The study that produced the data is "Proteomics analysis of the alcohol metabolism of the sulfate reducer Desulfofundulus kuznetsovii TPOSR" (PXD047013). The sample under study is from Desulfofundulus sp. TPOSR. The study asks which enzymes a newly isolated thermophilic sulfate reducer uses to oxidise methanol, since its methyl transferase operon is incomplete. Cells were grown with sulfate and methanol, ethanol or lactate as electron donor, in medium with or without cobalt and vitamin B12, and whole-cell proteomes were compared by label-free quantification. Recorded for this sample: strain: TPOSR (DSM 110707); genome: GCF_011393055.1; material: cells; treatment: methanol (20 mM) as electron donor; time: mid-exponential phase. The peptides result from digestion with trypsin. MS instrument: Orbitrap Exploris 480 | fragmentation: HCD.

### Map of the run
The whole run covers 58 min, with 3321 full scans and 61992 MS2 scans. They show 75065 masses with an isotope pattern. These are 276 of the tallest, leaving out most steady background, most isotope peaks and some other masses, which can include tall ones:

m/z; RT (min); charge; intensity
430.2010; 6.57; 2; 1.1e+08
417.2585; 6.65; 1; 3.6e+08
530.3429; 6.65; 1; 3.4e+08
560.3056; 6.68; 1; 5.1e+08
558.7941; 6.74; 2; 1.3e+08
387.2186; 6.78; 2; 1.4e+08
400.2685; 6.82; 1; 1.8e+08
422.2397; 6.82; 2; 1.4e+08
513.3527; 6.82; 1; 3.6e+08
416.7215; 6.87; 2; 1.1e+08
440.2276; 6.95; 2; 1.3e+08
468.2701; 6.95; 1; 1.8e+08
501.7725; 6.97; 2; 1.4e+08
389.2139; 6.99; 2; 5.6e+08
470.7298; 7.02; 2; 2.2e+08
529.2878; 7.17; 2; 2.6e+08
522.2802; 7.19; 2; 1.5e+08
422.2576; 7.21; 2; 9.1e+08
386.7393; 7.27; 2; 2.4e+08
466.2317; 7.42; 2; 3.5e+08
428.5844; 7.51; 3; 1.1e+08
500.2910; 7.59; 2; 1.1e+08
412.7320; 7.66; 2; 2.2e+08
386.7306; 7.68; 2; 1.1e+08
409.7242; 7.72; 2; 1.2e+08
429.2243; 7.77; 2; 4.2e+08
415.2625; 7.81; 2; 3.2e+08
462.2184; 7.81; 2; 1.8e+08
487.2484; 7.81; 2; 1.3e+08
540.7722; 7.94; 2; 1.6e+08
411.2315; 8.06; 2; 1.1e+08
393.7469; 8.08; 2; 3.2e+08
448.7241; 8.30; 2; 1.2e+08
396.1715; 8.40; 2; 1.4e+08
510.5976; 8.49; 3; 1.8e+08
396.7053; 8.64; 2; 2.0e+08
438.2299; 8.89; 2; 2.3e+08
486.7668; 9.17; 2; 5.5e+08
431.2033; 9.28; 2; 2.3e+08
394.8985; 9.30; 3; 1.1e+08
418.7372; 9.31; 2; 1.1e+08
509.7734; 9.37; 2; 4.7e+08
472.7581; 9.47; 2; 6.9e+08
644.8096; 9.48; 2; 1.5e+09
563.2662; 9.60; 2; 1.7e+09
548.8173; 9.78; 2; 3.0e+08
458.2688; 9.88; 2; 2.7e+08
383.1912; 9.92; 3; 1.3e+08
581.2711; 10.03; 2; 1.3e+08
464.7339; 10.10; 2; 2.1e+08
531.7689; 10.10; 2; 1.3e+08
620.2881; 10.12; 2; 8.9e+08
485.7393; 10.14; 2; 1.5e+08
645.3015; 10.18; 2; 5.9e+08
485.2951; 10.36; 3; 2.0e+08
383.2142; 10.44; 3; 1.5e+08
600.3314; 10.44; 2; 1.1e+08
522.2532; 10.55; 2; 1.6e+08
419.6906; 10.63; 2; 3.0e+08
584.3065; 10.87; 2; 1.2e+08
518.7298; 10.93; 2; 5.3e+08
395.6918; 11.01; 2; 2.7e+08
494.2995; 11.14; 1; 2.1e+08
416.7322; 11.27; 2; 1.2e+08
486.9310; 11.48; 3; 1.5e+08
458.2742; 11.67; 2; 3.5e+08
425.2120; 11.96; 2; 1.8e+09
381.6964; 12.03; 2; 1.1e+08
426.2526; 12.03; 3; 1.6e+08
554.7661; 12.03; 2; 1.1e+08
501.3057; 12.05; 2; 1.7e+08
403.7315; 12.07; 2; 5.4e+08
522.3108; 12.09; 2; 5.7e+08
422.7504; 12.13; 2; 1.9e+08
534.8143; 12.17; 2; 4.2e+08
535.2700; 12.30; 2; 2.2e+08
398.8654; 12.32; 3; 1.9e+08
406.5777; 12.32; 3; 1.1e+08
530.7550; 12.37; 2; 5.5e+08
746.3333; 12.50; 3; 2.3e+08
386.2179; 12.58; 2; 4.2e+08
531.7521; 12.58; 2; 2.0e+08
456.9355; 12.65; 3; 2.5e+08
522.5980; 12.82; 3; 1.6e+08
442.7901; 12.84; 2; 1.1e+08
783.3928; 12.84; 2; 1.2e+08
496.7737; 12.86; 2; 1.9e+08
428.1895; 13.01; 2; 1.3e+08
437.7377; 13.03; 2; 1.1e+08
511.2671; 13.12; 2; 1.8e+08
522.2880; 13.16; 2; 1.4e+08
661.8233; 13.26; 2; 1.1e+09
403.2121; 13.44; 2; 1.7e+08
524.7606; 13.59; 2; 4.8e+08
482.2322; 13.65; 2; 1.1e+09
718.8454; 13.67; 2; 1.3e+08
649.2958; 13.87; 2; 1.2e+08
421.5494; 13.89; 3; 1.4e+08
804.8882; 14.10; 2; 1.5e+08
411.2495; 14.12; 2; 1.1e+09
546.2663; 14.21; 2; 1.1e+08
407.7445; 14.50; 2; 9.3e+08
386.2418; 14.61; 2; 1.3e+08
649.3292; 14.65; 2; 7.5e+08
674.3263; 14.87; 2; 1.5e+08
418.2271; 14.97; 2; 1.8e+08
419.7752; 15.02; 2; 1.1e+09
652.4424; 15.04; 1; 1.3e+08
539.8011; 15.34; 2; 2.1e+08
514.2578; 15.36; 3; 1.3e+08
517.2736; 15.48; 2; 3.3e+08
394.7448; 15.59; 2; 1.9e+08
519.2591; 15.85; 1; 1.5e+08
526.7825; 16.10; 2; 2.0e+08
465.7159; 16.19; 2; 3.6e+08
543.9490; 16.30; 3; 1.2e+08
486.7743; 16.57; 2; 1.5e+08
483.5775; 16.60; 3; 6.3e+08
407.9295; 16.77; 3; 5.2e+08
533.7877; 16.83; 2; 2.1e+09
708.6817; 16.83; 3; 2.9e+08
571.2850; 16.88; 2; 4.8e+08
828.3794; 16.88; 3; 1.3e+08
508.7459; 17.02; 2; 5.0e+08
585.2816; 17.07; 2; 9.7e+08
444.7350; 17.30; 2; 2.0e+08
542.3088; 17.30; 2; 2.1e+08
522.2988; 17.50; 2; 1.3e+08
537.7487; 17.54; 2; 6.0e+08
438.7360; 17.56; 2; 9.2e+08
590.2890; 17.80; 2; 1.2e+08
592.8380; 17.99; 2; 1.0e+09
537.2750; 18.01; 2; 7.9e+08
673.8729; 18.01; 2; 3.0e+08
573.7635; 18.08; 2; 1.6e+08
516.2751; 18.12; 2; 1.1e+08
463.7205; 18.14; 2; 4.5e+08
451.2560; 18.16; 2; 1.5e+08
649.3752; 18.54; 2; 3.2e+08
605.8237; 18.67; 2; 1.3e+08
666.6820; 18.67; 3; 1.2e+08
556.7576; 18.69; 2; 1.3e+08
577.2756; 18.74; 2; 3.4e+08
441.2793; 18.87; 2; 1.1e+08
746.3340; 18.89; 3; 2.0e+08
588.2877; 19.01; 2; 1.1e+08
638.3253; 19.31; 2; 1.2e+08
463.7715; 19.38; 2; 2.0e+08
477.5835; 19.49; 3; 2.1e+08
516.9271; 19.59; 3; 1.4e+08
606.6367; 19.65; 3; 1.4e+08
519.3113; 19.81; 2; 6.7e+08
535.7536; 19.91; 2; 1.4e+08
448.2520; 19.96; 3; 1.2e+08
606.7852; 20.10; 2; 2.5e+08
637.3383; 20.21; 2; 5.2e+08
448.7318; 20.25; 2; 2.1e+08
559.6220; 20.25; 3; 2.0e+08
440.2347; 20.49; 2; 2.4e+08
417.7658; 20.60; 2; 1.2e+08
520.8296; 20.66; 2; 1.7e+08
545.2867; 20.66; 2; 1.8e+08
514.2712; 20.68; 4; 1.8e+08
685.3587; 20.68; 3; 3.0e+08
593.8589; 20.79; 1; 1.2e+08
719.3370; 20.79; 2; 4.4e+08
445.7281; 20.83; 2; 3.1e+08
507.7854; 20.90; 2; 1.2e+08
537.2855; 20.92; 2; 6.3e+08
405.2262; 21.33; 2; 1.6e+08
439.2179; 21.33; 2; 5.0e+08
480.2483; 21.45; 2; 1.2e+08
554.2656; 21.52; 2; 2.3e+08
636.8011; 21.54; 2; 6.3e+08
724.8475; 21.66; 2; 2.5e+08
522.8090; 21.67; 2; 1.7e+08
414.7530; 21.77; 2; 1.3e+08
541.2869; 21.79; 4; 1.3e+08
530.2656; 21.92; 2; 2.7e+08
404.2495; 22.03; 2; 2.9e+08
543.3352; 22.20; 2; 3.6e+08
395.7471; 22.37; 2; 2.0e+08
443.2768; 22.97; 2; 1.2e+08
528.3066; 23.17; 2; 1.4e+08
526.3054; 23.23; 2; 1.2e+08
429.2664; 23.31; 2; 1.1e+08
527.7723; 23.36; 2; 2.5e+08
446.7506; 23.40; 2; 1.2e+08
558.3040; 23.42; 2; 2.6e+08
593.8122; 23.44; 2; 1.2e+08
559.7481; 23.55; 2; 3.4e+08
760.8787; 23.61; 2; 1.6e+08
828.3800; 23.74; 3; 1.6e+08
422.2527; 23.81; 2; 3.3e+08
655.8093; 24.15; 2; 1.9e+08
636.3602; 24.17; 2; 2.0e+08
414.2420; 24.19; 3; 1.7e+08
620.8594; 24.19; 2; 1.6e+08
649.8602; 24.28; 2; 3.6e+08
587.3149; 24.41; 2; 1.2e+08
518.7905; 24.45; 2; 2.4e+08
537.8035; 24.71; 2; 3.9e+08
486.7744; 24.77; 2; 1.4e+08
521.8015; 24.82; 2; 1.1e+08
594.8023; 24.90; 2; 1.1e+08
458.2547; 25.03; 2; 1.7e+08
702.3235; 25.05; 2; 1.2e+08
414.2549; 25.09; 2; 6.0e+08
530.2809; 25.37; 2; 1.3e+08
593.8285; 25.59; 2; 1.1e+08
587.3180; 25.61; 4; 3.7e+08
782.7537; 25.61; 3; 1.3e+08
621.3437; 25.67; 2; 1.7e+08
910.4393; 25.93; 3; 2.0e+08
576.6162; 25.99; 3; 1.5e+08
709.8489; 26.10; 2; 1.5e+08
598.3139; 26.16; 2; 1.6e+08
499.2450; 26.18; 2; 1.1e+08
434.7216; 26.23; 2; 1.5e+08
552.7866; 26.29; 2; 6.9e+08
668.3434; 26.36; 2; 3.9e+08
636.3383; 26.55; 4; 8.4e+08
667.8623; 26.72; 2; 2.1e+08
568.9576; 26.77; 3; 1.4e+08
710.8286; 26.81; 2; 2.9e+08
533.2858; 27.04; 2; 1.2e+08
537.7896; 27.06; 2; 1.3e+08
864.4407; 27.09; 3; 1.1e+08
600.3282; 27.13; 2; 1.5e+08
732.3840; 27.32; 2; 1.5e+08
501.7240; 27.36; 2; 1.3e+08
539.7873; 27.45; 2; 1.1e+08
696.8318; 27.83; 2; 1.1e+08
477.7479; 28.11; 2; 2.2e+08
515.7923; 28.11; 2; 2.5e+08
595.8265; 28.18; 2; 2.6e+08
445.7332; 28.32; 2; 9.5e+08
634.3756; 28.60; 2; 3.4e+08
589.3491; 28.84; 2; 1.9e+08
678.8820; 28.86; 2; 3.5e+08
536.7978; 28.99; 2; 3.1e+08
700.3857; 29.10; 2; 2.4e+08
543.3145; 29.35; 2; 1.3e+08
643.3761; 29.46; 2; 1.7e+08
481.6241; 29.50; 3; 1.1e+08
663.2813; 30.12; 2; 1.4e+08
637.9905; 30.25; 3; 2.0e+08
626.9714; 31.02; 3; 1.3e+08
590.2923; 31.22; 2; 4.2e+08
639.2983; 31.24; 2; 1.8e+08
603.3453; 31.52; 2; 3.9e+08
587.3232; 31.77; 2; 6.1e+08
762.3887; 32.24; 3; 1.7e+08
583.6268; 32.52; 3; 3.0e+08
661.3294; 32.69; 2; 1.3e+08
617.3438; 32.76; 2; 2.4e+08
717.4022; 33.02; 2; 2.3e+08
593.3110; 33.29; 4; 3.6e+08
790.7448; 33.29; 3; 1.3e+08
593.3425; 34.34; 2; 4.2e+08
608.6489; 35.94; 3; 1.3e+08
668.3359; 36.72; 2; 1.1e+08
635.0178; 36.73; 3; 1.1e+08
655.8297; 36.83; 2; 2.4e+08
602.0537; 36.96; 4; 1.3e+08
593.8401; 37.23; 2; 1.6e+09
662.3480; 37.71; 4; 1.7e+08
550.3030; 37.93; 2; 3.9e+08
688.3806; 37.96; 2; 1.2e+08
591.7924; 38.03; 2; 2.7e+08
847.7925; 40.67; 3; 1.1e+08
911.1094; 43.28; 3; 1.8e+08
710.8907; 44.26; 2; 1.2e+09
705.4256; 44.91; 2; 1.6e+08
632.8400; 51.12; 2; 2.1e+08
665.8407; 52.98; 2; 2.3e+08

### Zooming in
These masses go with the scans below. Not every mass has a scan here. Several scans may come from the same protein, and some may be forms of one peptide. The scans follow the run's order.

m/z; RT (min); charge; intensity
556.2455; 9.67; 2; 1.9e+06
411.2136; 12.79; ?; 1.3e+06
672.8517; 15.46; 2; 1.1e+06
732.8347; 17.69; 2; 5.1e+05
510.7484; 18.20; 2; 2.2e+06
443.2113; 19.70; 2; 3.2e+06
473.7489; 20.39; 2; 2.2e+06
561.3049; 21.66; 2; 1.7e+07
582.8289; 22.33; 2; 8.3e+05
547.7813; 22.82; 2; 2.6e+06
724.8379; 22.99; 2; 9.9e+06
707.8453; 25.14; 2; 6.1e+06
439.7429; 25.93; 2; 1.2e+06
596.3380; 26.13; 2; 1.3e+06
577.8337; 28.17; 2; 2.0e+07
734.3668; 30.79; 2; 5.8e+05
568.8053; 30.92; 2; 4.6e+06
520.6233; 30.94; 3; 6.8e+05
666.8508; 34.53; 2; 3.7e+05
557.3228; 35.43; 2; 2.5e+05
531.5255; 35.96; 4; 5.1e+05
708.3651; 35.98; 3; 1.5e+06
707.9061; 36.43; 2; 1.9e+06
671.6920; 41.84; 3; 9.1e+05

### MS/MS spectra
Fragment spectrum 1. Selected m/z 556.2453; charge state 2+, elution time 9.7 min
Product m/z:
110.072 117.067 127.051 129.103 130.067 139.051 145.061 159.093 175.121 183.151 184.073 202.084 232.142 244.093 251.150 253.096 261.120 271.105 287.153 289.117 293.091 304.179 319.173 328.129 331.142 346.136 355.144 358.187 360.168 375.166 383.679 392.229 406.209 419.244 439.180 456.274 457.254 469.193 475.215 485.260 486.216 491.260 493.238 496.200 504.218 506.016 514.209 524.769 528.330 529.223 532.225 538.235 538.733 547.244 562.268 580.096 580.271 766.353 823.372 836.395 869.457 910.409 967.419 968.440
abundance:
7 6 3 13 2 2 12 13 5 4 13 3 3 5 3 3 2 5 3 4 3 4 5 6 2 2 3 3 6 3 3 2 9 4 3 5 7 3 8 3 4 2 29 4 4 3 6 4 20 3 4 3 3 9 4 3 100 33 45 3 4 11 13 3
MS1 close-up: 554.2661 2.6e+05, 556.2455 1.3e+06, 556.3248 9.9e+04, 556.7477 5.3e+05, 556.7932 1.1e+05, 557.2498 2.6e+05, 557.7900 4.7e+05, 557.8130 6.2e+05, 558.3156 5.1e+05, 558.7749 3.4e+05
Peak assignments: y(1)+ = 175.121, y(2)+ = 232.142, y(3)+ = 319.173, y(4)+ = 406.209, y(5)+ = 493.238, y(6)+ = 580.271, y(7)+ = 766.353, y(7)++ = 383.679, y(8)+ = 823.372, y(9)+ = 910.409, y(10)+ = 967.419, b(2)+ = 145.061, b(3)+ = 202.084, b(4)+ = 289.117, b(5)+ = 346.136, b(6)+ = 532.225, y(6)-H2O+ = 562.268, y(7)-NH3++ = 375.166, y(10)-H2O++ = 475.215, b(2)-H2O+ = 127.051, b(3)-H2O+ = 184.073, b(4)-H2O+ = 271.105, b(5)-H2O+ = 328.129, b(6)-H2O+ = 514.209, a(2)+ = 117.067, a(4)+ = 261.120, precursor-H2O++ = 547.244, int. SGW = 331.142, imm W = 159.093
Ranked matches:
1. GSGSGWSSSSGR [almost certain, 99%]
From: Hornerin (HRNR, Q86YZ3, Homo sapiens), a common contaminant

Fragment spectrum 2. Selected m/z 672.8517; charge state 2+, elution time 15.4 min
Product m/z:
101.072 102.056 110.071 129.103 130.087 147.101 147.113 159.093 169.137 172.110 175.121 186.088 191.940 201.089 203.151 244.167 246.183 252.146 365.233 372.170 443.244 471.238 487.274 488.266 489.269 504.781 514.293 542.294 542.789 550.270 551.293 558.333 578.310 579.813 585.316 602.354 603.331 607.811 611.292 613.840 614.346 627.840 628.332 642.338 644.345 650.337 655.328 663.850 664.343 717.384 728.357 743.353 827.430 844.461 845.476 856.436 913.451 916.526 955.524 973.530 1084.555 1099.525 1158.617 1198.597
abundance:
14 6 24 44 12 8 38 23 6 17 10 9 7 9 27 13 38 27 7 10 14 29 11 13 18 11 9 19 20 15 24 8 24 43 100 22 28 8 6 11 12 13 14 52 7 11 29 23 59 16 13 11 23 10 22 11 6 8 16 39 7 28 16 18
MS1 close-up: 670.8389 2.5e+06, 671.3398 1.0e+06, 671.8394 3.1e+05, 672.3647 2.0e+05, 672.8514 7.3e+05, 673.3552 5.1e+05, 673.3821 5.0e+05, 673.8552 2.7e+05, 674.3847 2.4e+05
Peak assignments: y(1)+ = 147.113, y(2)+ = 246.183, y(5)+ = 489.269, y(6)+ = 602.354, y(7)+ = 717.384, y(8)+ = 845.476, y(9)+ = 916.526, y(10)+ = 973.530, y(10)++ = 487.274, y(11)++ = 551.293, y(12)+ = 1158.617, y(12)++ = 579.813, b(3)+ = 372.170, b(6)+ = 628.332, b(7)+ = 743.353, b(8)+ = 856.436, b(9)+ = 913.451, b(11)+ = 1099.525, b(11)++ = 550.270, b(12)+ = 1198.597, y(1)-H2O+ = 129.103, y(1)-NH3+ = 130.087, y(10)-H2O+ = 955.524, y(11)-NH3+ = 1084.555, y(11)-H2O++ = 542.294, y(11)-NH3++ = 542.789, b(6)-NH3+ = 611.292, precursor-H2O++ = 663.850, precursor-NH3++ = 664.343, int. GQ = 186.088, imm Q = 101.072, imm E = 102.056, imm W = 159.093
Ranked matches:
1. WGQGAKDIGGEVK [almost certain, 99%]
From: Glutamate synthase domain-containing protein 2 (SAMN02745219_02632, A0A1M6JKA8, Desulfofundulus thermosubterraneus)

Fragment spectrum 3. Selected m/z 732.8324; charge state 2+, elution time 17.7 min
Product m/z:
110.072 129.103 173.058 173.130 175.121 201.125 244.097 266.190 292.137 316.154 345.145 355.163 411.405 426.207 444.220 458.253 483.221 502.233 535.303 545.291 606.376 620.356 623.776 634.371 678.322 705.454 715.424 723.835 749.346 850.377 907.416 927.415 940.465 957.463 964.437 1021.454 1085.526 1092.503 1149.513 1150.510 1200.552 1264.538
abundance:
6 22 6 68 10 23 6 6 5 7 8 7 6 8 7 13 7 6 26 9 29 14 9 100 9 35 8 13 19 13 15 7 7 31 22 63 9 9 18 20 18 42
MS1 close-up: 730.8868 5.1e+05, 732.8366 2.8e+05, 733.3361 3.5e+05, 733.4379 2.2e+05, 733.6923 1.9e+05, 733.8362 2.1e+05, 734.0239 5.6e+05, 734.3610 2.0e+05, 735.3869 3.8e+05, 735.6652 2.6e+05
Peak assignments: y(1)+ = 175.121, y(3)+ = 458.253, y(4)+ = 545.291, y(6)+ = 749.346, y(7)+ = 850.377, y(8)+ = 907.416, y(9)+ = 964.437, y(10)+ = 1021.454, y(11)+ = 1092.503, y(12)+ = 1149.513, y(13)+ = 1264.538, b(2)+ = 201.125, b(3)+ = 316.154, b(5)+ = 444.220, y(10)-CH4SO+ = 957.463, y(10)-H2O++ = 502.233, y(12)-CH4SO+ = 1085.526, y(13)-CH4SO+ = 1200.552, y(13)-H2O++ = 623.776, b(4)-H2O+ = 355.163, b(5)-H2O+ = 426.207, b(6)-H2O+ = 483.221, a(2)+ = 173.130, precursor-H2O++ = 723.835, int. DG = 173.058, int. DGA = 244.097, y(12)+ 13C = 1150.510
Ranked matches:
1. TVDGAGGGTGM[Oxidation]SPWR [almost certain, 99%]
From: Glutamate synthase domain-containing protein 2 (SAMN02745219_02632, A0A1M6JKA8, Desulfofundulus thermosubterraneus)

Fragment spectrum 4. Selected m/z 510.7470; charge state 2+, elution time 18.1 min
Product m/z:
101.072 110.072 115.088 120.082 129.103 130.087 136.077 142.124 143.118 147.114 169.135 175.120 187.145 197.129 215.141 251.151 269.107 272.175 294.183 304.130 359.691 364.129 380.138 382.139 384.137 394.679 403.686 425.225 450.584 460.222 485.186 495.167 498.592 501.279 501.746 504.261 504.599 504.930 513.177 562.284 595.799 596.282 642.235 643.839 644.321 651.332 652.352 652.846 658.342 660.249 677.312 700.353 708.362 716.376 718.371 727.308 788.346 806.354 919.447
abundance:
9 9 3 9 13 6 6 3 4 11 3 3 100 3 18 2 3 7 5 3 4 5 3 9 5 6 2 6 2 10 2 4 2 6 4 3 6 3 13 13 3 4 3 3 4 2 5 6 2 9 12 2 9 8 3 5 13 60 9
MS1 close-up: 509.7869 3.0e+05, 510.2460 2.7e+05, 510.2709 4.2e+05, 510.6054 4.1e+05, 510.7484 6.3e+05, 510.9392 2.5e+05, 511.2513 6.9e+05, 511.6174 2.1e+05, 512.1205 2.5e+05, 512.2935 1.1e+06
Peak assignments: y(1)+ = 147.114, y(2)+ = 294.183, y(3)+ = 425.225, y(4)+ = 562.284, y(5)+ = 677.312, y(6)+ = 806.354, y(6)++ = 403.686, y(7)+ = 919.447, y(7)++ = 460.222, b(2)+ = 215.141, b(5)+ = 596.282, b(6)+ = 727.308, y(1)-H2O+ = 129.103, y(1)-NH3+ = 130.087, y(6)-H2O+ = 788.346, y(6)-H2O++ = 394.679, b(2)-H2O+ = 197.129, a(2)+ = 187.145, precursor-H2O++ = 501.746, int. HM = 269.107, int. EDH-H2O = 364.129, int. EDH = 382.139, int. DHM = 384.137, int. EDHM = 513.177, imm H = 110.072, imm F = 120.082
Ranked matches:
1. TLEDHMFK [almost certain, 99%]
From: Glutamate synthase domain-containing protein 2 (SAMN02745219_02632, A0A1M6JKA8, Desulfofundulus thermosubterraneus)

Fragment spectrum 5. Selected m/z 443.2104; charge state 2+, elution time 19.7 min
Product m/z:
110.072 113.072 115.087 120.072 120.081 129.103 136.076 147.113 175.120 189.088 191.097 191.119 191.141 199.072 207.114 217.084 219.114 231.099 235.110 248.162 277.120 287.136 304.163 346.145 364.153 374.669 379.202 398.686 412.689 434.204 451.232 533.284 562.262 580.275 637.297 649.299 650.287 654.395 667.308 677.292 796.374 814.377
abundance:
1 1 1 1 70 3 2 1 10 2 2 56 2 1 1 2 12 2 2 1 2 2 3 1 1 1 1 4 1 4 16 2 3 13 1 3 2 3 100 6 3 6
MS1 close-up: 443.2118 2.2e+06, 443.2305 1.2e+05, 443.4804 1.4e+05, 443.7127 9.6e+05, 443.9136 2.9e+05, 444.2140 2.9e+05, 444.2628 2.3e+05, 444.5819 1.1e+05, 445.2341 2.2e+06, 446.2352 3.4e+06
Peak assignments: y(1)+ = 175.120, y(2)+ = 304.163, y(3)+ = 451.232, y(4)+ = 580.275, y(5)+ = 667.308, y(6)+ = 814.377, b(2)+ = 219.114, y(2)-NH3+ = 287.136, y(4)-H2O+ = 562.262, y(5)-H2O+ = 649.299, y(5)-NH3+ = 650.287, y(6)-H2O+ = 796.374, y(6)-H2O++ = 398.686, a(2)+ = 191.119, precursor-H2O++ = 434.204, int. SE-CO = 189.088, int. SE-H2O = 199.072, int. FS-CO = 207.114, int. SE = 217.084, int. FS = 235.110, int. EF = 277.120, int. FSE = 364.153, imm F = 120.081
Ranked matches:
1. AFSEFER [almost certain, 99%]
From: Glutamate synthase domain-containing protein 2 (SAMN02745219_02632, A0A1M6JKA8, Desulfofundulus thermosubterraneus)

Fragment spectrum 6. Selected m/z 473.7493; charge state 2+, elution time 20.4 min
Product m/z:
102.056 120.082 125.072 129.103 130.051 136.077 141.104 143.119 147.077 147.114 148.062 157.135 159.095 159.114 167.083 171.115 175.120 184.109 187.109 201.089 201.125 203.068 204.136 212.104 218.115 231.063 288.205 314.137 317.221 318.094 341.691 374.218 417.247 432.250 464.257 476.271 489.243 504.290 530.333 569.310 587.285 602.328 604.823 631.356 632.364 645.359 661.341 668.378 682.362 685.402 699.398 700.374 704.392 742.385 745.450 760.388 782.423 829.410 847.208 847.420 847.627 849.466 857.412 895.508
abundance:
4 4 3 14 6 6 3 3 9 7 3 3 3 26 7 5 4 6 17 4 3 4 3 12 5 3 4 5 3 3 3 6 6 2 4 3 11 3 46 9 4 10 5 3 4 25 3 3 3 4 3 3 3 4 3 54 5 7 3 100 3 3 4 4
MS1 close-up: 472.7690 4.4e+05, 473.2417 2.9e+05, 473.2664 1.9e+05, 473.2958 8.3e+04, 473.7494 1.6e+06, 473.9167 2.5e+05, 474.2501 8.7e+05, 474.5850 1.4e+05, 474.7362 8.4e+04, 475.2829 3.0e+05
Peak assignments: y(1)+ = 148.062, y(3)+ = 417.247, y(4)+ = 530.333, y(5)+ = 645.359, y(6)+ = 760.388, y(7)+ = 847.420, b(2)+ = 187.109, y(1)-H2O+ = 130.051, y(7)-H2O+ = 829.410, a(2)+ = 159.114, int. SD = 203.068, int. DD = 231.063, int. SDD = 318.094, imm E = 102.056
Ranked matches:
1. VSDDLRLE [almost certain, 99%]
From: Bifunctional purine biosynthesis protein PurH (purH, A0A1M6IV41, Desulfofundulus thermosubterraneus)

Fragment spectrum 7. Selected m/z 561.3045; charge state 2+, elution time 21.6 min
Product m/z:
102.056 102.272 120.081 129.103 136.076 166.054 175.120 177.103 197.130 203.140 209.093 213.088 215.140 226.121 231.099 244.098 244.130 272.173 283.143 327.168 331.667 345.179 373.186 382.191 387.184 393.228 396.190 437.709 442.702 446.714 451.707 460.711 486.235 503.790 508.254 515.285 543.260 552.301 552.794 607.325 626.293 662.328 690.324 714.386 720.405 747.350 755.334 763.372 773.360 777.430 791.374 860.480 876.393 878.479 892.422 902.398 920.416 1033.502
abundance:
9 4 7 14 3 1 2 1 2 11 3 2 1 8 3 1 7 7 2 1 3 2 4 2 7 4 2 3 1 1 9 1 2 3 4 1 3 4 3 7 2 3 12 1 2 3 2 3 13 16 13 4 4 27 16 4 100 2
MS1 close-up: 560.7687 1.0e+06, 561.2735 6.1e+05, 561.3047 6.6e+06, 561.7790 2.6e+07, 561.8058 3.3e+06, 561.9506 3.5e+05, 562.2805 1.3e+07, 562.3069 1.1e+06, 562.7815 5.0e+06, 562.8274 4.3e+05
Peak assignments: y(1)+ = 175.120, y(3)+ = 393.228, y(4)+ = 508.254, y(5)+ = 607.325, y(6)+ = 720.405, y(7)+ = 777.430, y(8)+ = 878.479, y(9)++ = 503.790, b(2)+ = 244.130, b(3)+ = 345.179, b(5)+ = 515.285, b(2)-H2O+ = 226.121, b(3)-H2O+ = 327.168, precursor-H2O++ = 552.301, precursor-NH3++ = 552.794, imm F = 120.081
Ranked matches:
1. DKTGLVDFAR [almost certain, 99%]
From: Bifunctional purine biosynthesis protein PurH (purH, A0A1M6IV41, Desulfofundulus thermosubterraneus)

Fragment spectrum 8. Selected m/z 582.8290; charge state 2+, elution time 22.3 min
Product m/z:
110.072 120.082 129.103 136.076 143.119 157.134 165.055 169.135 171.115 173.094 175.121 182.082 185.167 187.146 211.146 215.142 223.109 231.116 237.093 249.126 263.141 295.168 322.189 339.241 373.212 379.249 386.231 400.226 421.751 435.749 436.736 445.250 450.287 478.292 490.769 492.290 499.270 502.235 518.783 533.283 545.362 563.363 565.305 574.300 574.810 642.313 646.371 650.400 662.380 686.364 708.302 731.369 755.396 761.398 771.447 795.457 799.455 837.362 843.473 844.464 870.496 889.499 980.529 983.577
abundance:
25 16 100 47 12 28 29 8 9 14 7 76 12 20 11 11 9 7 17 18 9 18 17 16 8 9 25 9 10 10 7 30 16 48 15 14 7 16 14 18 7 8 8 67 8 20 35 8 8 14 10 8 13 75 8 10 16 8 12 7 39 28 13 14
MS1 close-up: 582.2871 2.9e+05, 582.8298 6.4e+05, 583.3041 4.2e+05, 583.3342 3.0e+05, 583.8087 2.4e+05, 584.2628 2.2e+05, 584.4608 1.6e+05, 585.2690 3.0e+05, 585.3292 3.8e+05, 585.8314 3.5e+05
Peak assignments: y(1)+ = 182.082, y(2)+ = 295.168, y(7)+ = 843.473, y(8)+ = 980.529, y(8)++ = 490.769, b(3)+ = 322.189, b(4)+ = 450.287, b(5)+ = 563.363, b(6)+ = 650.400, b(8)+ = 870.496, b(8)++ = 435.749, b(9)+ = 983.577, b(9)++ = 492.290, b(5)-H2O+ = 545.362, b(7)-H2O+ = 795.457, a(2)+ = 157.134, int. LHK = 379.249, imm H = 110.072, imm Y = 136.076
Ranked matches:
1. ALHKISYGLY [almost certain, 99%]
From: NADH-FMN oxidoreductase RutF, flavin reductase (DIM6/NTAB) family (SAMN02745219_01641, A0A1M6G5Z1, Desulfofundulus thermosubterraneus)

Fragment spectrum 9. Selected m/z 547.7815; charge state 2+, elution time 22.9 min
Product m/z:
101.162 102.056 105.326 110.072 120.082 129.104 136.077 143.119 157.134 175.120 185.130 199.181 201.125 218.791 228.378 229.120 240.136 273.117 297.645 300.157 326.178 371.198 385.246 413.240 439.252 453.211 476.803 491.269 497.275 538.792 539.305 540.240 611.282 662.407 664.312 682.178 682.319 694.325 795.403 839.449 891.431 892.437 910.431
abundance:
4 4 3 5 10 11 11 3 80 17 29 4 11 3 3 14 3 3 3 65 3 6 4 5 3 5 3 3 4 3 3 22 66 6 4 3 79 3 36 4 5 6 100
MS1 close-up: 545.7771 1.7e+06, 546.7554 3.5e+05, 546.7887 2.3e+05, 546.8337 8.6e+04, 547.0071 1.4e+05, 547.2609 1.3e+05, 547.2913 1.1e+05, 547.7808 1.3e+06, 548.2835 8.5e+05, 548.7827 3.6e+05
Peak assignments: y(1)+ = 175.120, y(3)+ = 453.211, y(4)+ = 540.240, y(5)+ = 611.282, y(6)+ = 682.319, y(7)+ = 795.403, y(8)+ = 910.431, b(2)+ = 185.130, b(3)+ = 300.157, b(4)+ = 413.240, y(6)-H2O+ = 664.312, a(2)+ = 157.134, a(4)+ = 385.246, int. ID-CO = 201.125, int. ID = 229.120, imm Y = 136.077
Ranked matches:
1. AIDLAASYDR [almost certain, 99%]
From: D-alanine--D-alanine ligase (ddl, A0A1M6G5H6, Desulfofundulus thermosubterraneus)

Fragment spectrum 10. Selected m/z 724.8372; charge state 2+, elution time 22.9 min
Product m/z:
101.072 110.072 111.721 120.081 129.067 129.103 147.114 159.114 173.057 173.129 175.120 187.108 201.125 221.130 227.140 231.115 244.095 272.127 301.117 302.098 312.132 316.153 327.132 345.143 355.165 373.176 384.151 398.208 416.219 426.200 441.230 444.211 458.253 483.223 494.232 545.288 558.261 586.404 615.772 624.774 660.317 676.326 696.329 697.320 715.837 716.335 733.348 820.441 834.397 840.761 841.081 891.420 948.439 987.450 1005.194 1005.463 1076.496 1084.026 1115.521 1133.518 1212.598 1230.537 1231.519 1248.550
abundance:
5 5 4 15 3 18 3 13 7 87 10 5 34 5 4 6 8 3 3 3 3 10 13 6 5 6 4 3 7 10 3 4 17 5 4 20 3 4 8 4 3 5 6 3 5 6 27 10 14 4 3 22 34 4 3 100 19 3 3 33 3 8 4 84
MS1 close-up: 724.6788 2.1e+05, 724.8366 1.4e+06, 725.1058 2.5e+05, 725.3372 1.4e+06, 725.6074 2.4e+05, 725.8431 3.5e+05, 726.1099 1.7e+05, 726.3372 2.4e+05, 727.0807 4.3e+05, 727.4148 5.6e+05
Relative to scan 3, the neutral mass is about 15.99 Da lighter. The peaks in common include scan 3's b(2)+, b(3)+, b(5)+, y(1)+, y(3)+ and y(4)+. Shifted by that mass: scan 3's y(6)+ to 733.348, y(7)+ to 834.397, y(8)+ to 891.420, y(9)+ to 948.439, y(10)+ to 1005.463.
Peak assignments: y(1)+ = 175.120, y(3)+ = 458.253, y(4)+ = 545.288, y(5)+ = 676.326, y(6)+ = 733.348, y(7)+ = 834.397, y(8)+ = 891.420, y(9)+ = 948.439, y(10)+ = 1005.463, y(11)+ = 1076.496, y(12)+ = 1133.518, y(13)+ = 1248.550, y(13)++ = 624.774, b(2)+ = 201.125, b(3)+ = 316.153, b(4)+ = 373.176, b(5)+ = 444.211, b(7)+ = 558.261, y(3)-NH3+ = 441.230, y(10)-H2O+ = 987.450, y(10)-H2O++ = 494.232, y(12)-H2O+ = 1115.521, y(13)-H2O+ = 1230.537, y(13)-NH3+ = 1231.519, y(13)-H2O++ = 615.772, b(4)-H2O+ = 355.165, b(5)-H2O+ = 426.200, b(6)-H2O+ = 483.223, a(2)+ = 173.129, a(5)+ = 416.219, precursor-H2O++ = 715.837, int. GA-CO = 101.072, int. GA = 129.067, int. DG = 173.057, int. DGA = 244.095, int. VDG = 272.127, int. DGAG = 301.117, precursor-H2O++ 13C = 716.335
Ranked matches:
1. TVDGAGGGTGMSPWR [almost certain, 99%]
From: Glutamate synthase domain-containing protein 2 (SAMN02745219_02632, A0A1M6JKA8, Desulfofundulus thermosubterraneus)

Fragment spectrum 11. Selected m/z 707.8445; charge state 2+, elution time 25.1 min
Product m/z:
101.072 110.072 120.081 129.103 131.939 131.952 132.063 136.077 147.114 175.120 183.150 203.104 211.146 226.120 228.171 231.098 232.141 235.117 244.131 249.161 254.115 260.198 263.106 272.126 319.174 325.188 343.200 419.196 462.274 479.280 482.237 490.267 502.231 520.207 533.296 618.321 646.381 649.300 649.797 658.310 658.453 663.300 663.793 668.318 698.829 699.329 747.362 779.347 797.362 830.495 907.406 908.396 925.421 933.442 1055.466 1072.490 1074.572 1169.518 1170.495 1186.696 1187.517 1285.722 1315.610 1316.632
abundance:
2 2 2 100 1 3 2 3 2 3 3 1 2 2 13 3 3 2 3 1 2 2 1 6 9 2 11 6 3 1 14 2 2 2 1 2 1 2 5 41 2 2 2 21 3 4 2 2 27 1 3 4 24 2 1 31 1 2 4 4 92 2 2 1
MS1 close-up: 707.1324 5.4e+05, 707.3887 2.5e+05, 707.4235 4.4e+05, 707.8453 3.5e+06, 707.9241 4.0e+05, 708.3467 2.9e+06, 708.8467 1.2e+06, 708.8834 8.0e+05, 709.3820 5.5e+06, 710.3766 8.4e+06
Peak assignments: y(1)+ = 147.114, y(4)+ = 482.237, y(5)+ = 668.318, y(6)+ = 797.362, y(7)+ = 925.421, y(8)+ = 1072.490, y(9)+ = 1187.517, y(10)+ = 1315.610, y(10)++ = 658.310, b(2)+ = 228.171, b(3)+ = 343.200, b(4)+ = 490.267, b(5)+ = 618.321, b(6)+ = 747.362, b(7)+ = 933.442, y(1)-H2O+ = 129.103, y(6)-H2O+ = 779.347, y(7)-H2O+ = 907.406, y(7)-NH3+ = 908.396, y(8)-NH3+ = 1055.466, y(9)-H2O+ = 1169.518, y(9)-NH3+ = 1170.495, y(10)-H2O++ = 649.300, y(10)-NH3++ = 649.797, b(2)-NH3+ = 211.146, b(3)-H2O+ = 325.188, a(4)+ = 462.274, precursor-H2O++ = 698.829, precursor-NH3++ = 699.329, int. KD = 244.131, int. DF = 263.106, int. DFQE = 520.207, imm Q = 101.072, imm F = 120.081, imm Y = 136.077
Ranked matches:
1. VKDFQEWYN[Deamidated]GK [more likely than not, 75%]
2. something else [less likely, 25%]
From: Glutamate synthase domain-containing protein 2 (SAMN02745219_02632, A0A1M6JKA8, Desulfofundulus thermosubterraneus), if the peptide is right

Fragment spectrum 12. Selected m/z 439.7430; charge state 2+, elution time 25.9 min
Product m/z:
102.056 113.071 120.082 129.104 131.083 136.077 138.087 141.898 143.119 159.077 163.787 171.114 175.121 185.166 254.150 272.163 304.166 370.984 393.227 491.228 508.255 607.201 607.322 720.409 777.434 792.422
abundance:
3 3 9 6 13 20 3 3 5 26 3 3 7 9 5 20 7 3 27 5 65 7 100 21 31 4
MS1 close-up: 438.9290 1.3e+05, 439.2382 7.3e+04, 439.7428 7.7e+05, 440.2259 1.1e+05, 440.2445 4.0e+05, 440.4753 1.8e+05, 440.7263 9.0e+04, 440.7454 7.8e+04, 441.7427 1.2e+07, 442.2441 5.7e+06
Against scan 7, this peptide measures about 243.12 Da lighter. The peaks in common include scan 7's y(1)+, y(3)+, y(4)+, y(5)+, y(6)+ and y(7)+. Moved by the same mass: scan 7's b(5)+ to 272.163 (b(3)+ here).
Peak assignments: y(1)+ = 175.121, y(3)+ = 393.227, y(4)+ = 508.255, y(5)+ = 607.322, y(5)++ = 304.166, y(6)+ = 720.409, y(7)+ = 777.434, b(2)+ = 159.077, b(3)+ = 272.163, y(4)-NH3+ = 491.228, b(3)-H2O+ = 254.150, a(2)+ = 131.083, int. GL-CO = 143.119, int. GL = 171.114, imm F = 120.082
Ranked matches:
1. TGLVDFAR [almost certain, 99%]
From: Bifunctional purine biosynthesis protein PurH (purH, A0A1M6IV41, Desulfofundulus thermosubterraneus)

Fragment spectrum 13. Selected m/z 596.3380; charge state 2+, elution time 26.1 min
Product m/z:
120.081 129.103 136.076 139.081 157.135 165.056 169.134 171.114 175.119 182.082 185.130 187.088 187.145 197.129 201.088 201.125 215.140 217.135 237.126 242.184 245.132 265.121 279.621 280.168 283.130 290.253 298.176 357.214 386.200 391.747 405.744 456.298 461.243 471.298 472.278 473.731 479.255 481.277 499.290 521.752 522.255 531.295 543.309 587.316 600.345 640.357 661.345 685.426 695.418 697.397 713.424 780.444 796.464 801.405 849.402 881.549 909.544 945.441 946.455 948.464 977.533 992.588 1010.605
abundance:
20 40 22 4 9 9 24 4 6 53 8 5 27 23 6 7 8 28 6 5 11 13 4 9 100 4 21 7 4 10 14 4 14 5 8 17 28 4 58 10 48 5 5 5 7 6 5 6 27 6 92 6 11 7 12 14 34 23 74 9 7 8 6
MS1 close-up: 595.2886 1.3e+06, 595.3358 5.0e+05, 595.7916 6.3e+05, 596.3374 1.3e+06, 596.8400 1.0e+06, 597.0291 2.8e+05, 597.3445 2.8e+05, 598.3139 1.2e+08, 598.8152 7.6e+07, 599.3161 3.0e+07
Peak assignments: y(1)+ = 182.082, y(2)+ = 283.130, y(4)+ = 479.255, y(9)+ = 977.533, b(2)+ = 215.140, b(4)+ = 472.278, b(5)+ = 543.309, b(6)+ = 600.345, b(7)+ = 713.424, b(7)++ = 357.214, b(8)++ = 405.744, b(9)+ = 909.544, b(10)+ = 1010.605, y(2)-H2O+ = 265.121, y(4)-H2O+ = 461.243, b(2)-H2O+ = 197.129, b(7)-H2O+ = 695.418, b(10)-H2O+ = 992.588, a(2)+ = 187.145, a(7)+ = 685.426, a(9)+ = 881.549, int. GL = 171.114, int. EA = 201.088, int. VT = 201.125, int. PVT-H2O = 280.168, int. PVT = 298.176, imm Y = 136.076
Ranked matches:
1. TLKEAGLPVTY [almost certain, 99%]
From: Bifunctional purine biosynthesis protein PurH (purH, A0A1M6IV41, Desulfofundulus thermosubterraneus)

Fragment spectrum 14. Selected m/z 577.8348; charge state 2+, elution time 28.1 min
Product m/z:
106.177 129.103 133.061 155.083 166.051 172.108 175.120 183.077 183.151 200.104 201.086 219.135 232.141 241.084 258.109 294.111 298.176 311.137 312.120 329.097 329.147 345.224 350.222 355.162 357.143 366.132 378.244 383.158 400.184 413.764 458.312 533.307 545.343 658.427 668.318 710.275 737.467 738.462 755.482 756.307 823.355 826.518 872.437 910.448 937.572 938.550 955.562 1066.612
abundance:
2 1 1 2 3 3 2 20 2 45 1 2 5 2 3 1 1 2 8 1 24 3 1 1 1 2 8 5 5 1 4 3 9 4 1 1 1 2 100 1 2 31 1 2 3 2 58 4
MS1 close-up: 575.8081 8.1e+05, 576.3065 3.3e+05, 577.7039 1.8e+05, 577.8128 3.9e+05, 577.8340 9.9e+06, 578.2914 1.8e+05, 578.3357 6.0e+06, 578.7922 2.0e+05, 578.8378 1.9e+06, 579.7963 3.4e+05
Peak assignments: y(1)+ = 175.120, y(2)+ = 232.141, y(3)+ = 345.224, y(4)+ = 458.312, y(5)+ = 545.343, y(6)+ = 658.427, y(7)+ = 755.482, y(7)++ = 378.244, y(8)+ = 826.518, y(8)++ = 413.764, y(9)+ = 955.562, b(2)+ = 200.104, b(3)+ = 329.147, b(4)+ = 400.184, y(7)-H2O+ = 737.467, y(10)-H2O++ = 533.307, b(2)-NH3+ = 183.077, b(3)-H2O+ = 311.137, b(3)-NH3+ = 312.120, b(4)-NH3+ = 383.158, a(2)+ = 172.108, int. EA = 201.086, int. QE = 258.109, int. PLS = 298.176
Ranked matches:
1. AQEAPLSLIGR [almost certain, 99%]
From: NADH-FMN oxidoreductase RutF, flavin reductase (DIM6/NTAB) family (SAMN02745219_01641, A0A1M6G5Z1, Desulfofundulus thermosubterraneus)

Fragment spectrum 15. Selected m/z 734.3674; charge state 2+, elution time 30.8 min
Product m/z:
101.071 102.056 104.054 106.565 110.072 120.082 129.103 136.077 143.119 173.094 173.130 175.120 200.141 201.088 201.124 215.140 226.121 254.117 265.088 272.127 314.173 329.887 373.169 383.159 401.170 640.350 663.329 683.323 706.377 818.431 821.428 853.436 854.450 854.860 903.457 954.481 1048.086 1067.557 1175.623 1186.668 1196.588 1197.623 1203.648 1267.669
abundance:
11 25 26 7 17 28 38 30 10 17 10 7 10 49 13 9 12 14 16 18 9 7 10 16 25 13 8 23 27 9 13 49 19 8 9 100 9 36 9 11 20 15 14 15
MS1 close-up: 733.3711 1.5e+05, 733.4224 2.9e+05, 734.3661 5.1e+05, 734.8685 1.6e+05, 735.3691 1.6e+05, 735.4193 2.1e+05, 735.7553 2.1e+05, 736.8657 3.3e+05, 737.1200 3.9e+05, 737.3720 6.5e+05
Peak assignments: y(2)+ = 265.088, y(5)+ = 683.323, y(7)+ = 853.436, y(8)+ = 954.481, y(9)+ = 1067.557, b(2)+ = 201.088, b(3)+ = 272.127, b(4)+ = 401.170, b(11)+ = 1203.648, b(3)-H2O+ = 254.117, b(4)-H2O+ = 383.159, a(1)+ = 102.056, a(2)+ = 173.094, int. IT = 215.140, int. AEI = 314.173, imm M = 104.054, imm Y = 136.077
Ranked matches:
1. EAAEITGIRYVMD [almost certain, 99%]
From: Glutamate synthase domain-containing protein 2 (SAMN02745219_02632, A0A1M6JKA8, Desulfofundulus thermosubterraneus)

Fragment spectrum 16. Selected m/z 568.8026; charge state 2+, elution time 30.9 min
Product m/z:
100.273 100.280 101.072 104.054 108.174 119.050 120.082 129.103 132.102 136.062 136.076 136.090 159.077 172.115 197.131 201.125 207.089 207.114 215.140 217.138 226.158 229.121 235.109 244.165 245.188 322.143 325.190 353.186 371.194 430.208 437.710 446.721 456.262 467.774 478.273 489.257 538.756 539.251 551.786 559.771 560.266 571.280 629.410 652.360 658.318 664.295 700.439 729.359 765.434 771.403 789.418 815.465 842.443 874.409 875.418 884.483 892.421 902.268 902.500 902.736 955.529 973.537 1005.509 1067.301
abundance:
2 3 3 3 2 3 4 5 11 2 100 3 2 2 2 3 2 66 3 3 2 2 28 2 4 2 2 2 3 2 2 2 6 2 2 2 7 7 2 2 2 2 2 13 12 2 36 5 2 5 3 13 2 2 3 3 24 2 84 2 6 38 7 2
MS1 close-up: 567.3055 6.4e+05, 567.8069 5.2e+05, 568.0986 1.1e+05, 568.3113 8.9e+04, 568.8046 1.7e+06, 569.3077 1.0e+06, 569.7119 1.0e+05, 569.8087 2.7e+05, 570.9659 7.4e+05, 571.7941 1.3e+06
Peak assignments: y(1)+ = 132.102, y(2)+ = 245.188, y(6)+ = 700.439, y(7)+ = 815.465, y(8)+ = 902.500, y(9)+ = 973.537, b(2)+ = 235.109, b(3)+ = 322.143, b(8)+ = 892.421, b(9)+ = 1005.509, y(8)-H2O+ = 884.483, y(9)-H2O+ = 955.529, y(9)-H2O++ = 478.273, b(8)-H2O+ = 874.409, b(8)-H2O++ = 437.710, a(2)+ = 207.114, int. AS = 159.077, int. LD-CO = 201.125, int. LD = 229.121, int. SDAR = 430.208, int. DARL = 456.262, imm Y = 136.076
Ranked matches:
1. YASDARLDLL [almost certain, 99%]
From: Glutamate synthase domain-containing protein 2 (SAMN02745219_02632, A0A1M6JKA8, Desulfofundulus thermosubterraneus)

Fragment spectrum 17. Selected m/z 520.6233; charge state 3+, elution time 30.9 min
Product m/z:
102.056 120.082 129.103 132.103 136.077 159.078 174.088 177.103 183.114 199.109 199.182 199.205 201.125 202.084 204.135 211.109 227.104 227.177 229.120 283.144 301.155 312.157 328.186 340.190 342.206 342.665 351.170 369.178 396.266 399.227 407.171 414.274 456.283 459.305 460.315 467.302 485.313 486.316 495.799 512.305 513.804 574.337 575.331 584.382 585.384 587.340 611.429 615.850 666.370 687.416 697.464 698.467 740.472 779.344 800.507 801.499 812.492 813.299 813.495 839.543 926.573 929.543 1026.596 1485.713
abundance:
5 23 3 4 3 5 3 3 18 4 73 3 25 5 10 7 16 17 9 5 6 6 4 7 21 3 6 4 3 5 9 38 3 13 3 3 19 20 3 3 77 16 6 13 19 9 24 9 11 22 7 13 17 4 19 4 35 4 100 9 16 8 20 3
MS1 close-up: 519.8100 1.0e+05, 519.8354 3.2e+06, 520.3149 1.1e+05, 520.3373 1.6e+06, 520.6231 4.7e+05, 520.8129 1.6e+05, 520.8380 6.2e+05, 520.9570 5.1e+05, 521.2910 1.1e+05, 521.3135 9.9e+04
Peak assignments: y(4)+ = 459.305, y(5)+ = 574.337, y(6)+ = 687.416, y(7)+ = 800.507, y(8)+ = 929.543, y(9)+ = 1026.596, y(9)++ = 513.804, y(10)++ = 587.340, y(11)++ = 615.850, y(12)++ = 666.370, b(2)+ = 229.120, y(1)-H2O+ = 129.103, b(2)-H2O+ = 211.109, b(3)-H2O+ = 312.157, b(4)-H2O+ = 369.178, a(1)+ = 102.056, a(2)+ = 201.125, int. PEI = 340.190, int. ILDG = 399.227, imm F = 120.082
Ranked matches:
1. EVTGFPEILDGRVK [almost certain, 99%]
From: Bifunctional purine biosynthesis protein PurH (purH, A0A1M6IV41, Desulfofundulus thermosubterraneus)
Another precursor seems to contribute: IIDLVAPIGK, charge 2, m/z 519.83; its peaks: y(2)+ = 204.135, b(2)+ = 227.177, b(3)+ = 342.206, y(4)+ = 414.274, y(5)+ = 485.313, y(6)+ = 584.382, y(7)+ = 697.464, y(8)+ = 812.492

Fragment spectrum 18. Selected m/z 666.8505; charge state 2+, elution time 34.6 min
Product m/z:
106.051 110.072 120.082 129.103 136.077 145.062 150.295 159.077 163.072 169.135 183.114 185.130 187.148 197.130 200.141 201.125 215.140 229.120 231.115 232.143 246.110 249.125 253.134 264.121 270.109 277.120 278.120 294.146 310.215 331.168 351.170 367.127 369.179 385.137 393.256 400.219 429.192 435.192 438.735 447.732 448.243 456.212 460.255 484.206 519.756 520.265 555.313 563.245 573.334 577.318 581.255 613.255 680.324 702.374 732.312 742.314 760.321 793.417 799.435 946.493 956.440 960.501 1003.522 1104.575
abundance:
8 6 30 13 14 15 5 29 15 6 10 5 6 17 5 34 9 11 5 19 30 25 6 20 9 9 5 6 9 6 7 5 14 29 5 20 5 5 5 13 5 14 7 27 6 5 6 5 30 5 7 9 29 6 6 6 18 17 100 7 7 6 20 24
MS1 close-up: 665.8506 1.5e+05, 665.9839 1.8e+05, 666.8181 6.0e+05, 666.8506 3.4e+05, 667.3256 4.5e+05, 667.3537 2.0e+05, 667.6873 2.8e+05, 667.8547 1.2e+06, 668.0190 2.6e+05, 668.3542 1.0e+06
Relative to scan 17, this peptide measures about 227.16 Da lighter. Shared peaks include that scan's b(2)+. Shifted by that mass: that scan's y(4)+ to 232.143 (y(2)+ here), y(6)+ to 460.255 (y(4)+ here), y(7)+ to 573.334 (y(5)+ here), y(8)+ to 702.374 (y(6)+ here), y(9)+ to 799.435 (y(7)+ here).
Peak assignments: y(2)+ = 232.143, y(4)+ = 460.255, y(5)+ = 573.334, y(6)+ = 702.374, y(7)+ = 799.435, y(7)++ = 400.219, y(8)+ = 946.493, y(9)+ = 1003.522, y(10)+ = 1104.575, b(2)+ = 229.120, b(4)-H2O+ = 369.179, a(2)+ = 201.125, imm F = 120.082
Ranked matches:
1. EVTGFPEILDGR [almost certain, 99%]
From: Bifunctional purine biosynthesis protein PurH (purH, A0A1M6IV41, Desulfofundulus thermosubterraneus)

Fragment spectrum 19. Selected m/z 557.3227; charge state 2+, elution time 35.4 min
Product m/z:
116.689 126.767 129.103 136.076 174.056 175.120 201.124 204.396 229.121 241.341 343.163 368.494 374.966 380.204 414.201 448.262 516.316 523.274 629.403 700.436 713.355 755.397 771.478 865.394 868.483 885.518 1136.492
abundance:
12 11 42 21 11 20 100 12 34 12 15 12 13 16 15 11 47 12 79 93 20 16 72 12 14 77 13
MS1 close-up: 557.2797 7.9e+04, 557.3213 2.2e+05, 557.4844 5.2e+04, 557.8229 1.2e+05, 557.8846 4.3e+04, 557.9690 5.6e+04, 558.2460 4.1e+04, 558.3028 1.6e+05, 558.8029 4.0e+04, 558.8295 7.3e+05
Peak assignments: y(1)+ = 175.120, y(4)+ = 516.316, y(5)+ = 629.403, y(6)+ = 700.436, y(7)+ = 771.478, y(8)+ = 885.518, b(2)+ = 229.121, b(3)+ = 343.163, b(4)+ = 414.201, y(8)-NH3+ = 868.483, a(2)+ = 201.124
Ranked matches:
1. DLNAALELVR [almost certain, 99%]
From: Bifunctional purine biosynthesis protein PurH (purH, A0A1M6IV41, Desulfofundulus thermosubterraneus)

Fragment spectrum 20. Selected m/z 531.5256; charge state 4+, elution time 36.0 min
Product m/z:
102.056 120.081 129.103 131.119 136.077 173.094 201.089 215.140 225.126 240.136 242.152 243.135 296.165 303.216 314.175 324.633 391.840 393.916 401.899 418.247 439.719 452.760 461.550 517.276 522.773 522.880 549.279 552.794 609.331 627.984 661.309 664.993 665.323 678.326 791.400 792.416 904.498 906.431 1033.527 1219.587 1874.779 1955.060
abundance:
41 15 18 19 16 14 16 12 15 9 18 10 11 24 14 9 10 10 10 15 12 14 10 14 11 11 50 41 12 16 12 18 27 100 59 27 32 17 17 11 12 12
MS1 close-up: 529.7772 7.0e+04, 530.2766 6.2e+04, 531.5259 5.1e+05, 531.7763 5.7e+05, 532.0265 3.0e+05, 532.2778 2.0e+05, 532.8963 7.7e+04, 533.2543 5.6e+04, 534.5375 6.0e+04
Peak assignments: y(2)+ = 303.216, y(3)+ = 418.247, y(4)+ = 549.279, y(5)+ = 678.326, y(6)+ = 791.400, y(7)+ = 904.498, y(7)++ = 452.760, y(8)+ = 1033.527, y(8)++ = 517.276, y(9)++ = 552.794, y(10)++ = 609.331, y(15)+++ = 627.984, b(2)+ = 242.152, b(7)+ = 906.431, b(10)+ = 1219.587, y(1)-H2O+ = 129.103, y(5)-NH3+ = 661.309, b(2)-NH3+ = 225.126, int. AE-CO = 173.094, int. AE = 201.089, int. EL-CO = 215.140, int. EL = 243.135, int. ELA-H2O = 296.165, int. ELA = 314.175, imm E = 102.056, imm Y = 136.077
Ranked matches:
1. LQKEYDELAELLEMDRK [almost certain, 99%]
From: Cell division protein ZapA (SAMN02745219_01381, A0A1M6F6M1, Desulfofundulus thermosubterraneus)

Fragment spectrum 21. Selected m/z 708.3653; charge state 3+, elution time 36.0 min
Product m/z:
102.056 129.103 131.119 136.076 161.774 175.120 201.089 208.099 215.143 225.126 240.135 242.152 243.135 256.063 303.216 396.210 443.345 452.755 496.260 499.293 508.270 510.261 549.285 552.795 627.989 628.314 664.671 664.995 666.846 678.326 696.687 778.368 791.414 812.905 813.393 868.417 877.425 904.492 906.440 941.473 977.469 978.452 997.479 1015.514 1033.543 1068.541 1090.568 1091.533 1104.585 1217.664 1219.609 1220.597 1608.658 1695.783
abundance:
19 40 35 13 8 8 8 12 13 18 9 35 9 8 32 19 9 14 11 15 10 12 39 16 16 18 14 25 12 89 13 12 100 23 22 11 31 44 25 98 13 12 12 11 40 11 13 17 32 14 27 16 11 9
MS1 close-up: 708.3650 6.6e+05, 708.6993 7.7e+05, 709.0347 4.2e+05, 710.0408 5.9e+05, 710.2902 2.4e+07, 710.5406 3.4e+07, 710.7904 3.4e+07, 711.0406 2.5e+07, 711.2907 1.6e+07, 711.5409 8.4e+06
The same neutral mass as scan 20, in a different charge state and at about the same time. Shared peaks include that scan's y(4)+, y(5)+, y(6)+, y(7)+, y(7)++, y(8)+, y(9)++ and y(15)+++.
Peak assignments: y(2)+ = 303.216, y(4)+ = 549.285, y(5)+ = 678.326, y(6)+ = 791.414, y(6)++ = 396.210, y(7)+ = 904.492, y(7)++ = 452.755, y(8)+ = 1033.543, y(9)+ = 1104.585, y(9)++ = 552.795, y(10)+ = 1217.664, y(13)++ = 812.905, y(14)++ = 877.425, y(15)++ = 941.473, y(15)+++ = 627.989, b(2)+ = 242.152, b(4)+ = 499.293, b(8)++ = 510.261, b(11)++ = 666.846, y(1)-H2O+ = 129.103, y(8)-H2O++ = 508.270, y(14)-H2O++ = 868.417, b(2)-NH3+ = 225.126, int. AE = 201.089, int. EL-CO = 215.143, int. EL = 243.135, imm E = 102.056, imm Y = 136.076
Ranked matches:
1. LQKEYDELAELLEMDRK [almost certain, 99%]
From: Cell division protein ZapA (SAMN02745219_01381, A0A1M6F6M1, Desulfofundulus thermosubterraneus)

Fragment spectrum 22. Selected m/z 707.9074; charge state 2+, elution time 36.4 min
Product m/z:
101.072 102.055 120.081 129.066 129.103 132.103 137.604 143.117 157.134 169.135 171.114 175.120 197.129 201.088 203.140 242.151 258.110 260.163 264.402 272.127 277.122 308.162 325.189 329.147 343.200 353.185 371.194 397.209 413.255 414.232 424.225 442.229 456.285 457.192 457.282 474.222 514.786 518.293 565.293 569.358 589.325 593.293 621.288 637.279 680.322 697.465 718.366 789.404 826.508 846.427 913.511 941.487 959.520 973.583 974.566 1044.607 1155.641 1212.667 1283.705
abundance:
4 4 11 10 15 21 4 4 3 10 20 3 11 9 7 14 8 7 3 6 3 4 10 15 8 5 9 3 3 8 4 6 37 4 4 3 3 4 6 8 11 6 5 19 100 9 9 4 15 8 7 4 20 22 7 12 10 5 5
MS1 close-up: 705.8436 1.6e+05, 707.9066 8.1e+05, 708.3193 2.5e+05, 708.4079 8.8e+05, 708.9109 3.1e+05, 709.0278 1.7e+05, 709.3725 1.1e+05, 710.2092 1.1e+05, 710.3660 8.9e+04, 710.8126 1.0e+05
Peak assignments: y(1)+ = 132.103, y(2)+ = 203.140, y(3)+ = 260.163, y(5)+ = 456.285, y(6)+ = 569.358, y(7)+ = 697.465, y(8)+ = 826.508, y(9)+ = 973.583, y(10)+ = 1044.607, b(2)+ = 171.114, b(3)+ = 242.151, b(4)+ = 371.194, b(5)+ = 442.229, b(8)+ = 846.427, b(9)+ = 959.520, b(11)+ = 1155.641, b(12)+ = 1212.667, b(13)+ = 1283.705, b(4)-H2O+ = 353.185, b(5)-H2O+ = 424.225, a(2)+ = 143.117, a(4)+ = 343.200, int. GA-CO = 101.072, int. GA = 129.066, int. PV-CO = 169.135, int. PV = 197.129, int. AE = 201.088, int. GAE = 258.110, int. AEA = 272.127, int. PVGA = 325.189, int. GAEA = 329.147, imm E = 102.055, imm F = 120.081
Ranked matches:
1. LGAEAFEKLPVGAI [almost certain, 99%]
From: Glutamate synthase domain-containing protein 2 (SAMN02745219_02632, A0A1M6JKA8, Desulfofundulus thermosubterraneus)

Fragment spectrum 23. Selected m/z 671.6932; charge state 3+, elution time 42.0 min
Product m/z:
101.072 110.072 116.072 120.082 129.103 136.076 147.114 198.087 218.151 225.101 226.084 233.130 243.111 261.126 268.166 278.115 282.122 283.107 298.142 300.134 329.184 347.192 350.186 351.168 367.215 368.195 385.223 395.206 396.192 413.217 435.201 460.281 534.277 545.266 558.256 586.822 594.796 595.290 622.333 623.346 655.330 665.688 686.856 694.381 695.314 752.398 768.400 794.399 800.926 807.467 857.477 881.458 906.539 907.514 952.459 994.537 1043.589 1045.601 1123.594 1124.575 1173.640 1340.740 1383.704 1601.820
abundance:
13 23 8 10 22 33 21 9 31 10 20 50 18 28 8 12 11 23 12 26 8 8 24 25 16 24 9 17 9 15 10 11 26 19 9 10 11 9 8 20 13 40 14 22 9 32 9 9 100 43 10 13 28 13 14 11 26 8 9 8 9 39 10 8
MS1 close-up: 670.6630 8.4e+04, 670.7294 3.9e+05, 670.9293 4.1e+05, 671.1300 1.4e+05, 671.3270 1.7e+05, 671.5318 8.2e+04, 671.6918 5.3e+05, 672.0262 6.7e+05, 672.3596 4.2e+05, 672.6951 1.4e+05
Peak assignments: y(1)+ = 147.114, y(2)+ = 218.151, y(3)+ = 347.192, y(4)+ = 460.281, y(5)+ = 623.346, y(6)+ = 694.381, y(7)+ = 807.467, y(8)+ = 906.539, y(9)+ = 1043.589, y(10)++ = 586.822, y(11)++ = 622.333, y(12)+ = 1340.740, y(13)++ = 752.398, y(14)++ = 800.926, y(15)++ = 857.477, b(2)+ = 243.111, b(3)+ = 300.134, b(4)+ = 413.217, y(1)-H2O+ = 129.103, y(3)-H2O+ = 329.184, b(2)-H2O+ = 225.101, b(2)-NH3+ = 226.084, b(3)-H2O+ = 282.122, b(3)-NH3+ = 283.107, b(4)-H2O+ = 395.206, b(4)-NH3+ = 396.192, b(6)-H2O+ = 655.330, b(9)-H2O+ = 952.459, b(10)-H2O++ = 545.266, b(11)-H2O++ = 594.796, b(11)-NH3++ = 595.290, b(13)-H2O++ = 686.856, b(14)-H2O++ = 768.400, a(1)+ = 101.072, a(4)+ = 385.223, precursor-H2O+++ = 665.688, int. PY-CO = 233.130, int. PY = 261.126, int. GLP = 268.166, int. PAE = 298.142, int. PAEH = 435.201, int. PYPAE = 558.256, int. PYPAEH = 695.314, imm H = 110.072, imm Y = 136.076
Ranked matches:
1. QNGLPYPAEHVLAYLEAK [almost certain, 99%]
From: NADH-FMN oxidoreductase RutF, flavin reductase (DIM6/NTAB) family (SAMN02745219_01641, A0A1M6G5Z1, Desulfofundulus thermosubterraneus)

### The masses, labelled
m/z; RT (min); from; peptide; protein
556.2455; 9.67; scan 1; GSGSGWSSSSGR; HRNR of Homo sapiens, a contaminant
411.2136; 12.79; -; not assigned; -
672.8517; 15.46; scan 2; WGQGAKDIGGEVK; Glutamate synthase domain-containing protein 2 (A0A1M6JKA8)
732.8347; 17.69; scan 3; TVDGAGGGTGM[Oxidation]SPWR; Glutamate synthase domain-containing protein 2 (A0A1M6JKA8)
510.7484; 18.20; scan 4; TLEDHMFK; Glutamate synthase domain-containing protein 2 (A0A1M6JKA8)
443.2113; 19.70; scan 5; AFSEFER; Glutamate synthase domain-containing protein 2 (A0A1M6JKA8)
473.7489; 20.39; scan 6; VSDDLRLE; purH
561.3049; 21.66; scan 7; DKTGLVDFAR; purH
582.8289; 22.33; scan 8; ALHKISYGLY; NADH-FMN oxidoreductase RutF, flavin reductase (DIM6/NTAB) family (A0A1M6G5Z1)
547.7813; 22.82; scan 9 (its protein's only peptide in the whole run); AIDLAASYDR; ddl (rests on one peptide)
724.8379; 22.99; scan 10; TVDGAGGGTGMSPWR; Glutamate synthase domain-containing protein 2 (A0A1M6JKA8)
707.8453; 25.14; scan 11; VKDFQEWYN[Deamidated]GK (uncertain); Glutamate synthase domain-containing protein 2 (A0A1M6JKA8), if the peptide is right
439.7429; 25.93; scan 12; TGLVDFAR; purH
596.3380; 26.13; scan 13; TLKEAGLPVTY; purH
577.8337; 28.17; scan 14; AQEAPLSLIGR; NADH-FMN oxidoreductase RutF, flavin reductase (DIM6/NTAB) family (A0A1M6G5Z1)
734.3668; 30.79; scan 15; EAAEITGIRYVMD; Glutamate synthase domain-containing protein 2 (A0A1M6JKA8)
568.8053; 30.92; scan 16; YASDARLDLL; Glutamate synthase domain-containing protein 2 (A0A1M6JKA8)
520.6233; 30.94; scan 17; EVTGFPEILDGRVK; purH
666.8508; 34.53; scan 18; EVTGFPEILDGR; purH
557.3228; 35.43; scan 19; DLNAALELVR; purH
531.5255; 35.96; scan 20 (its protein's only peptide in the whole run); LQKEYDELAELLEMDRK; Cell division protein ZapA (A0A1M6F6M1) (rests on one peptide)
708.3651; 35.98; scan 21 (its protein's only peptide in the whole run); LQKEYDELAELLEMDRK; Cell division protein ZapA (A0A1M6F6M1) (rests on one peptide)
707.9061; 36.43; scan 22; LGAEAFEKLPVGAI; Glutamate synthase domain-containing protein 2 (A0A1M6JKA8)
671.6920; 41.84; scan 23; QNGLPYPAEHVLAYLEAK; NADH-FMN oxidoreductase RutF, flavin reductase (DIM6/NTAB) family (A0A1M6G5Z1)

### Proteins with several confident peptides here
- Scans 2, 3, 4, 5, 10, 15, 16 and 22: 7 peptides of Glutamate synthase domain-containing protein 2 (SAMN02745219_02632, A0A1M6JKA8, Desulfofundulus thermosubterraneus). These scans cover residues 221-233, 267-273, 318-342, 382-389, 451-464 and 503-515 of its 526 residues. Scan 11 may belong here too.
- Scans 6, 7, 12, 13, 17, 18 and 19: 7 peptides of Bifunctional purine biosynthesis protein PurH (purH, A0A1M6IV41, Desulfofundulus thermosubterraneus). These scans cover residues 9-18, 36-46, 49-62, 159-166 and 251-260 of its 510 residues.
- Scans 8, 14 and 23: 3 peptides of NADH-FMN oxidoreductase RutF, flavin reductase (DIM6/NTAB) family (SAMN02745219_01641, A0A1M6G5Z1, Desulfofundulus thermosubterraneus). These scans cover residues 5-14, 68-78 and 99-116 of its 228 residues.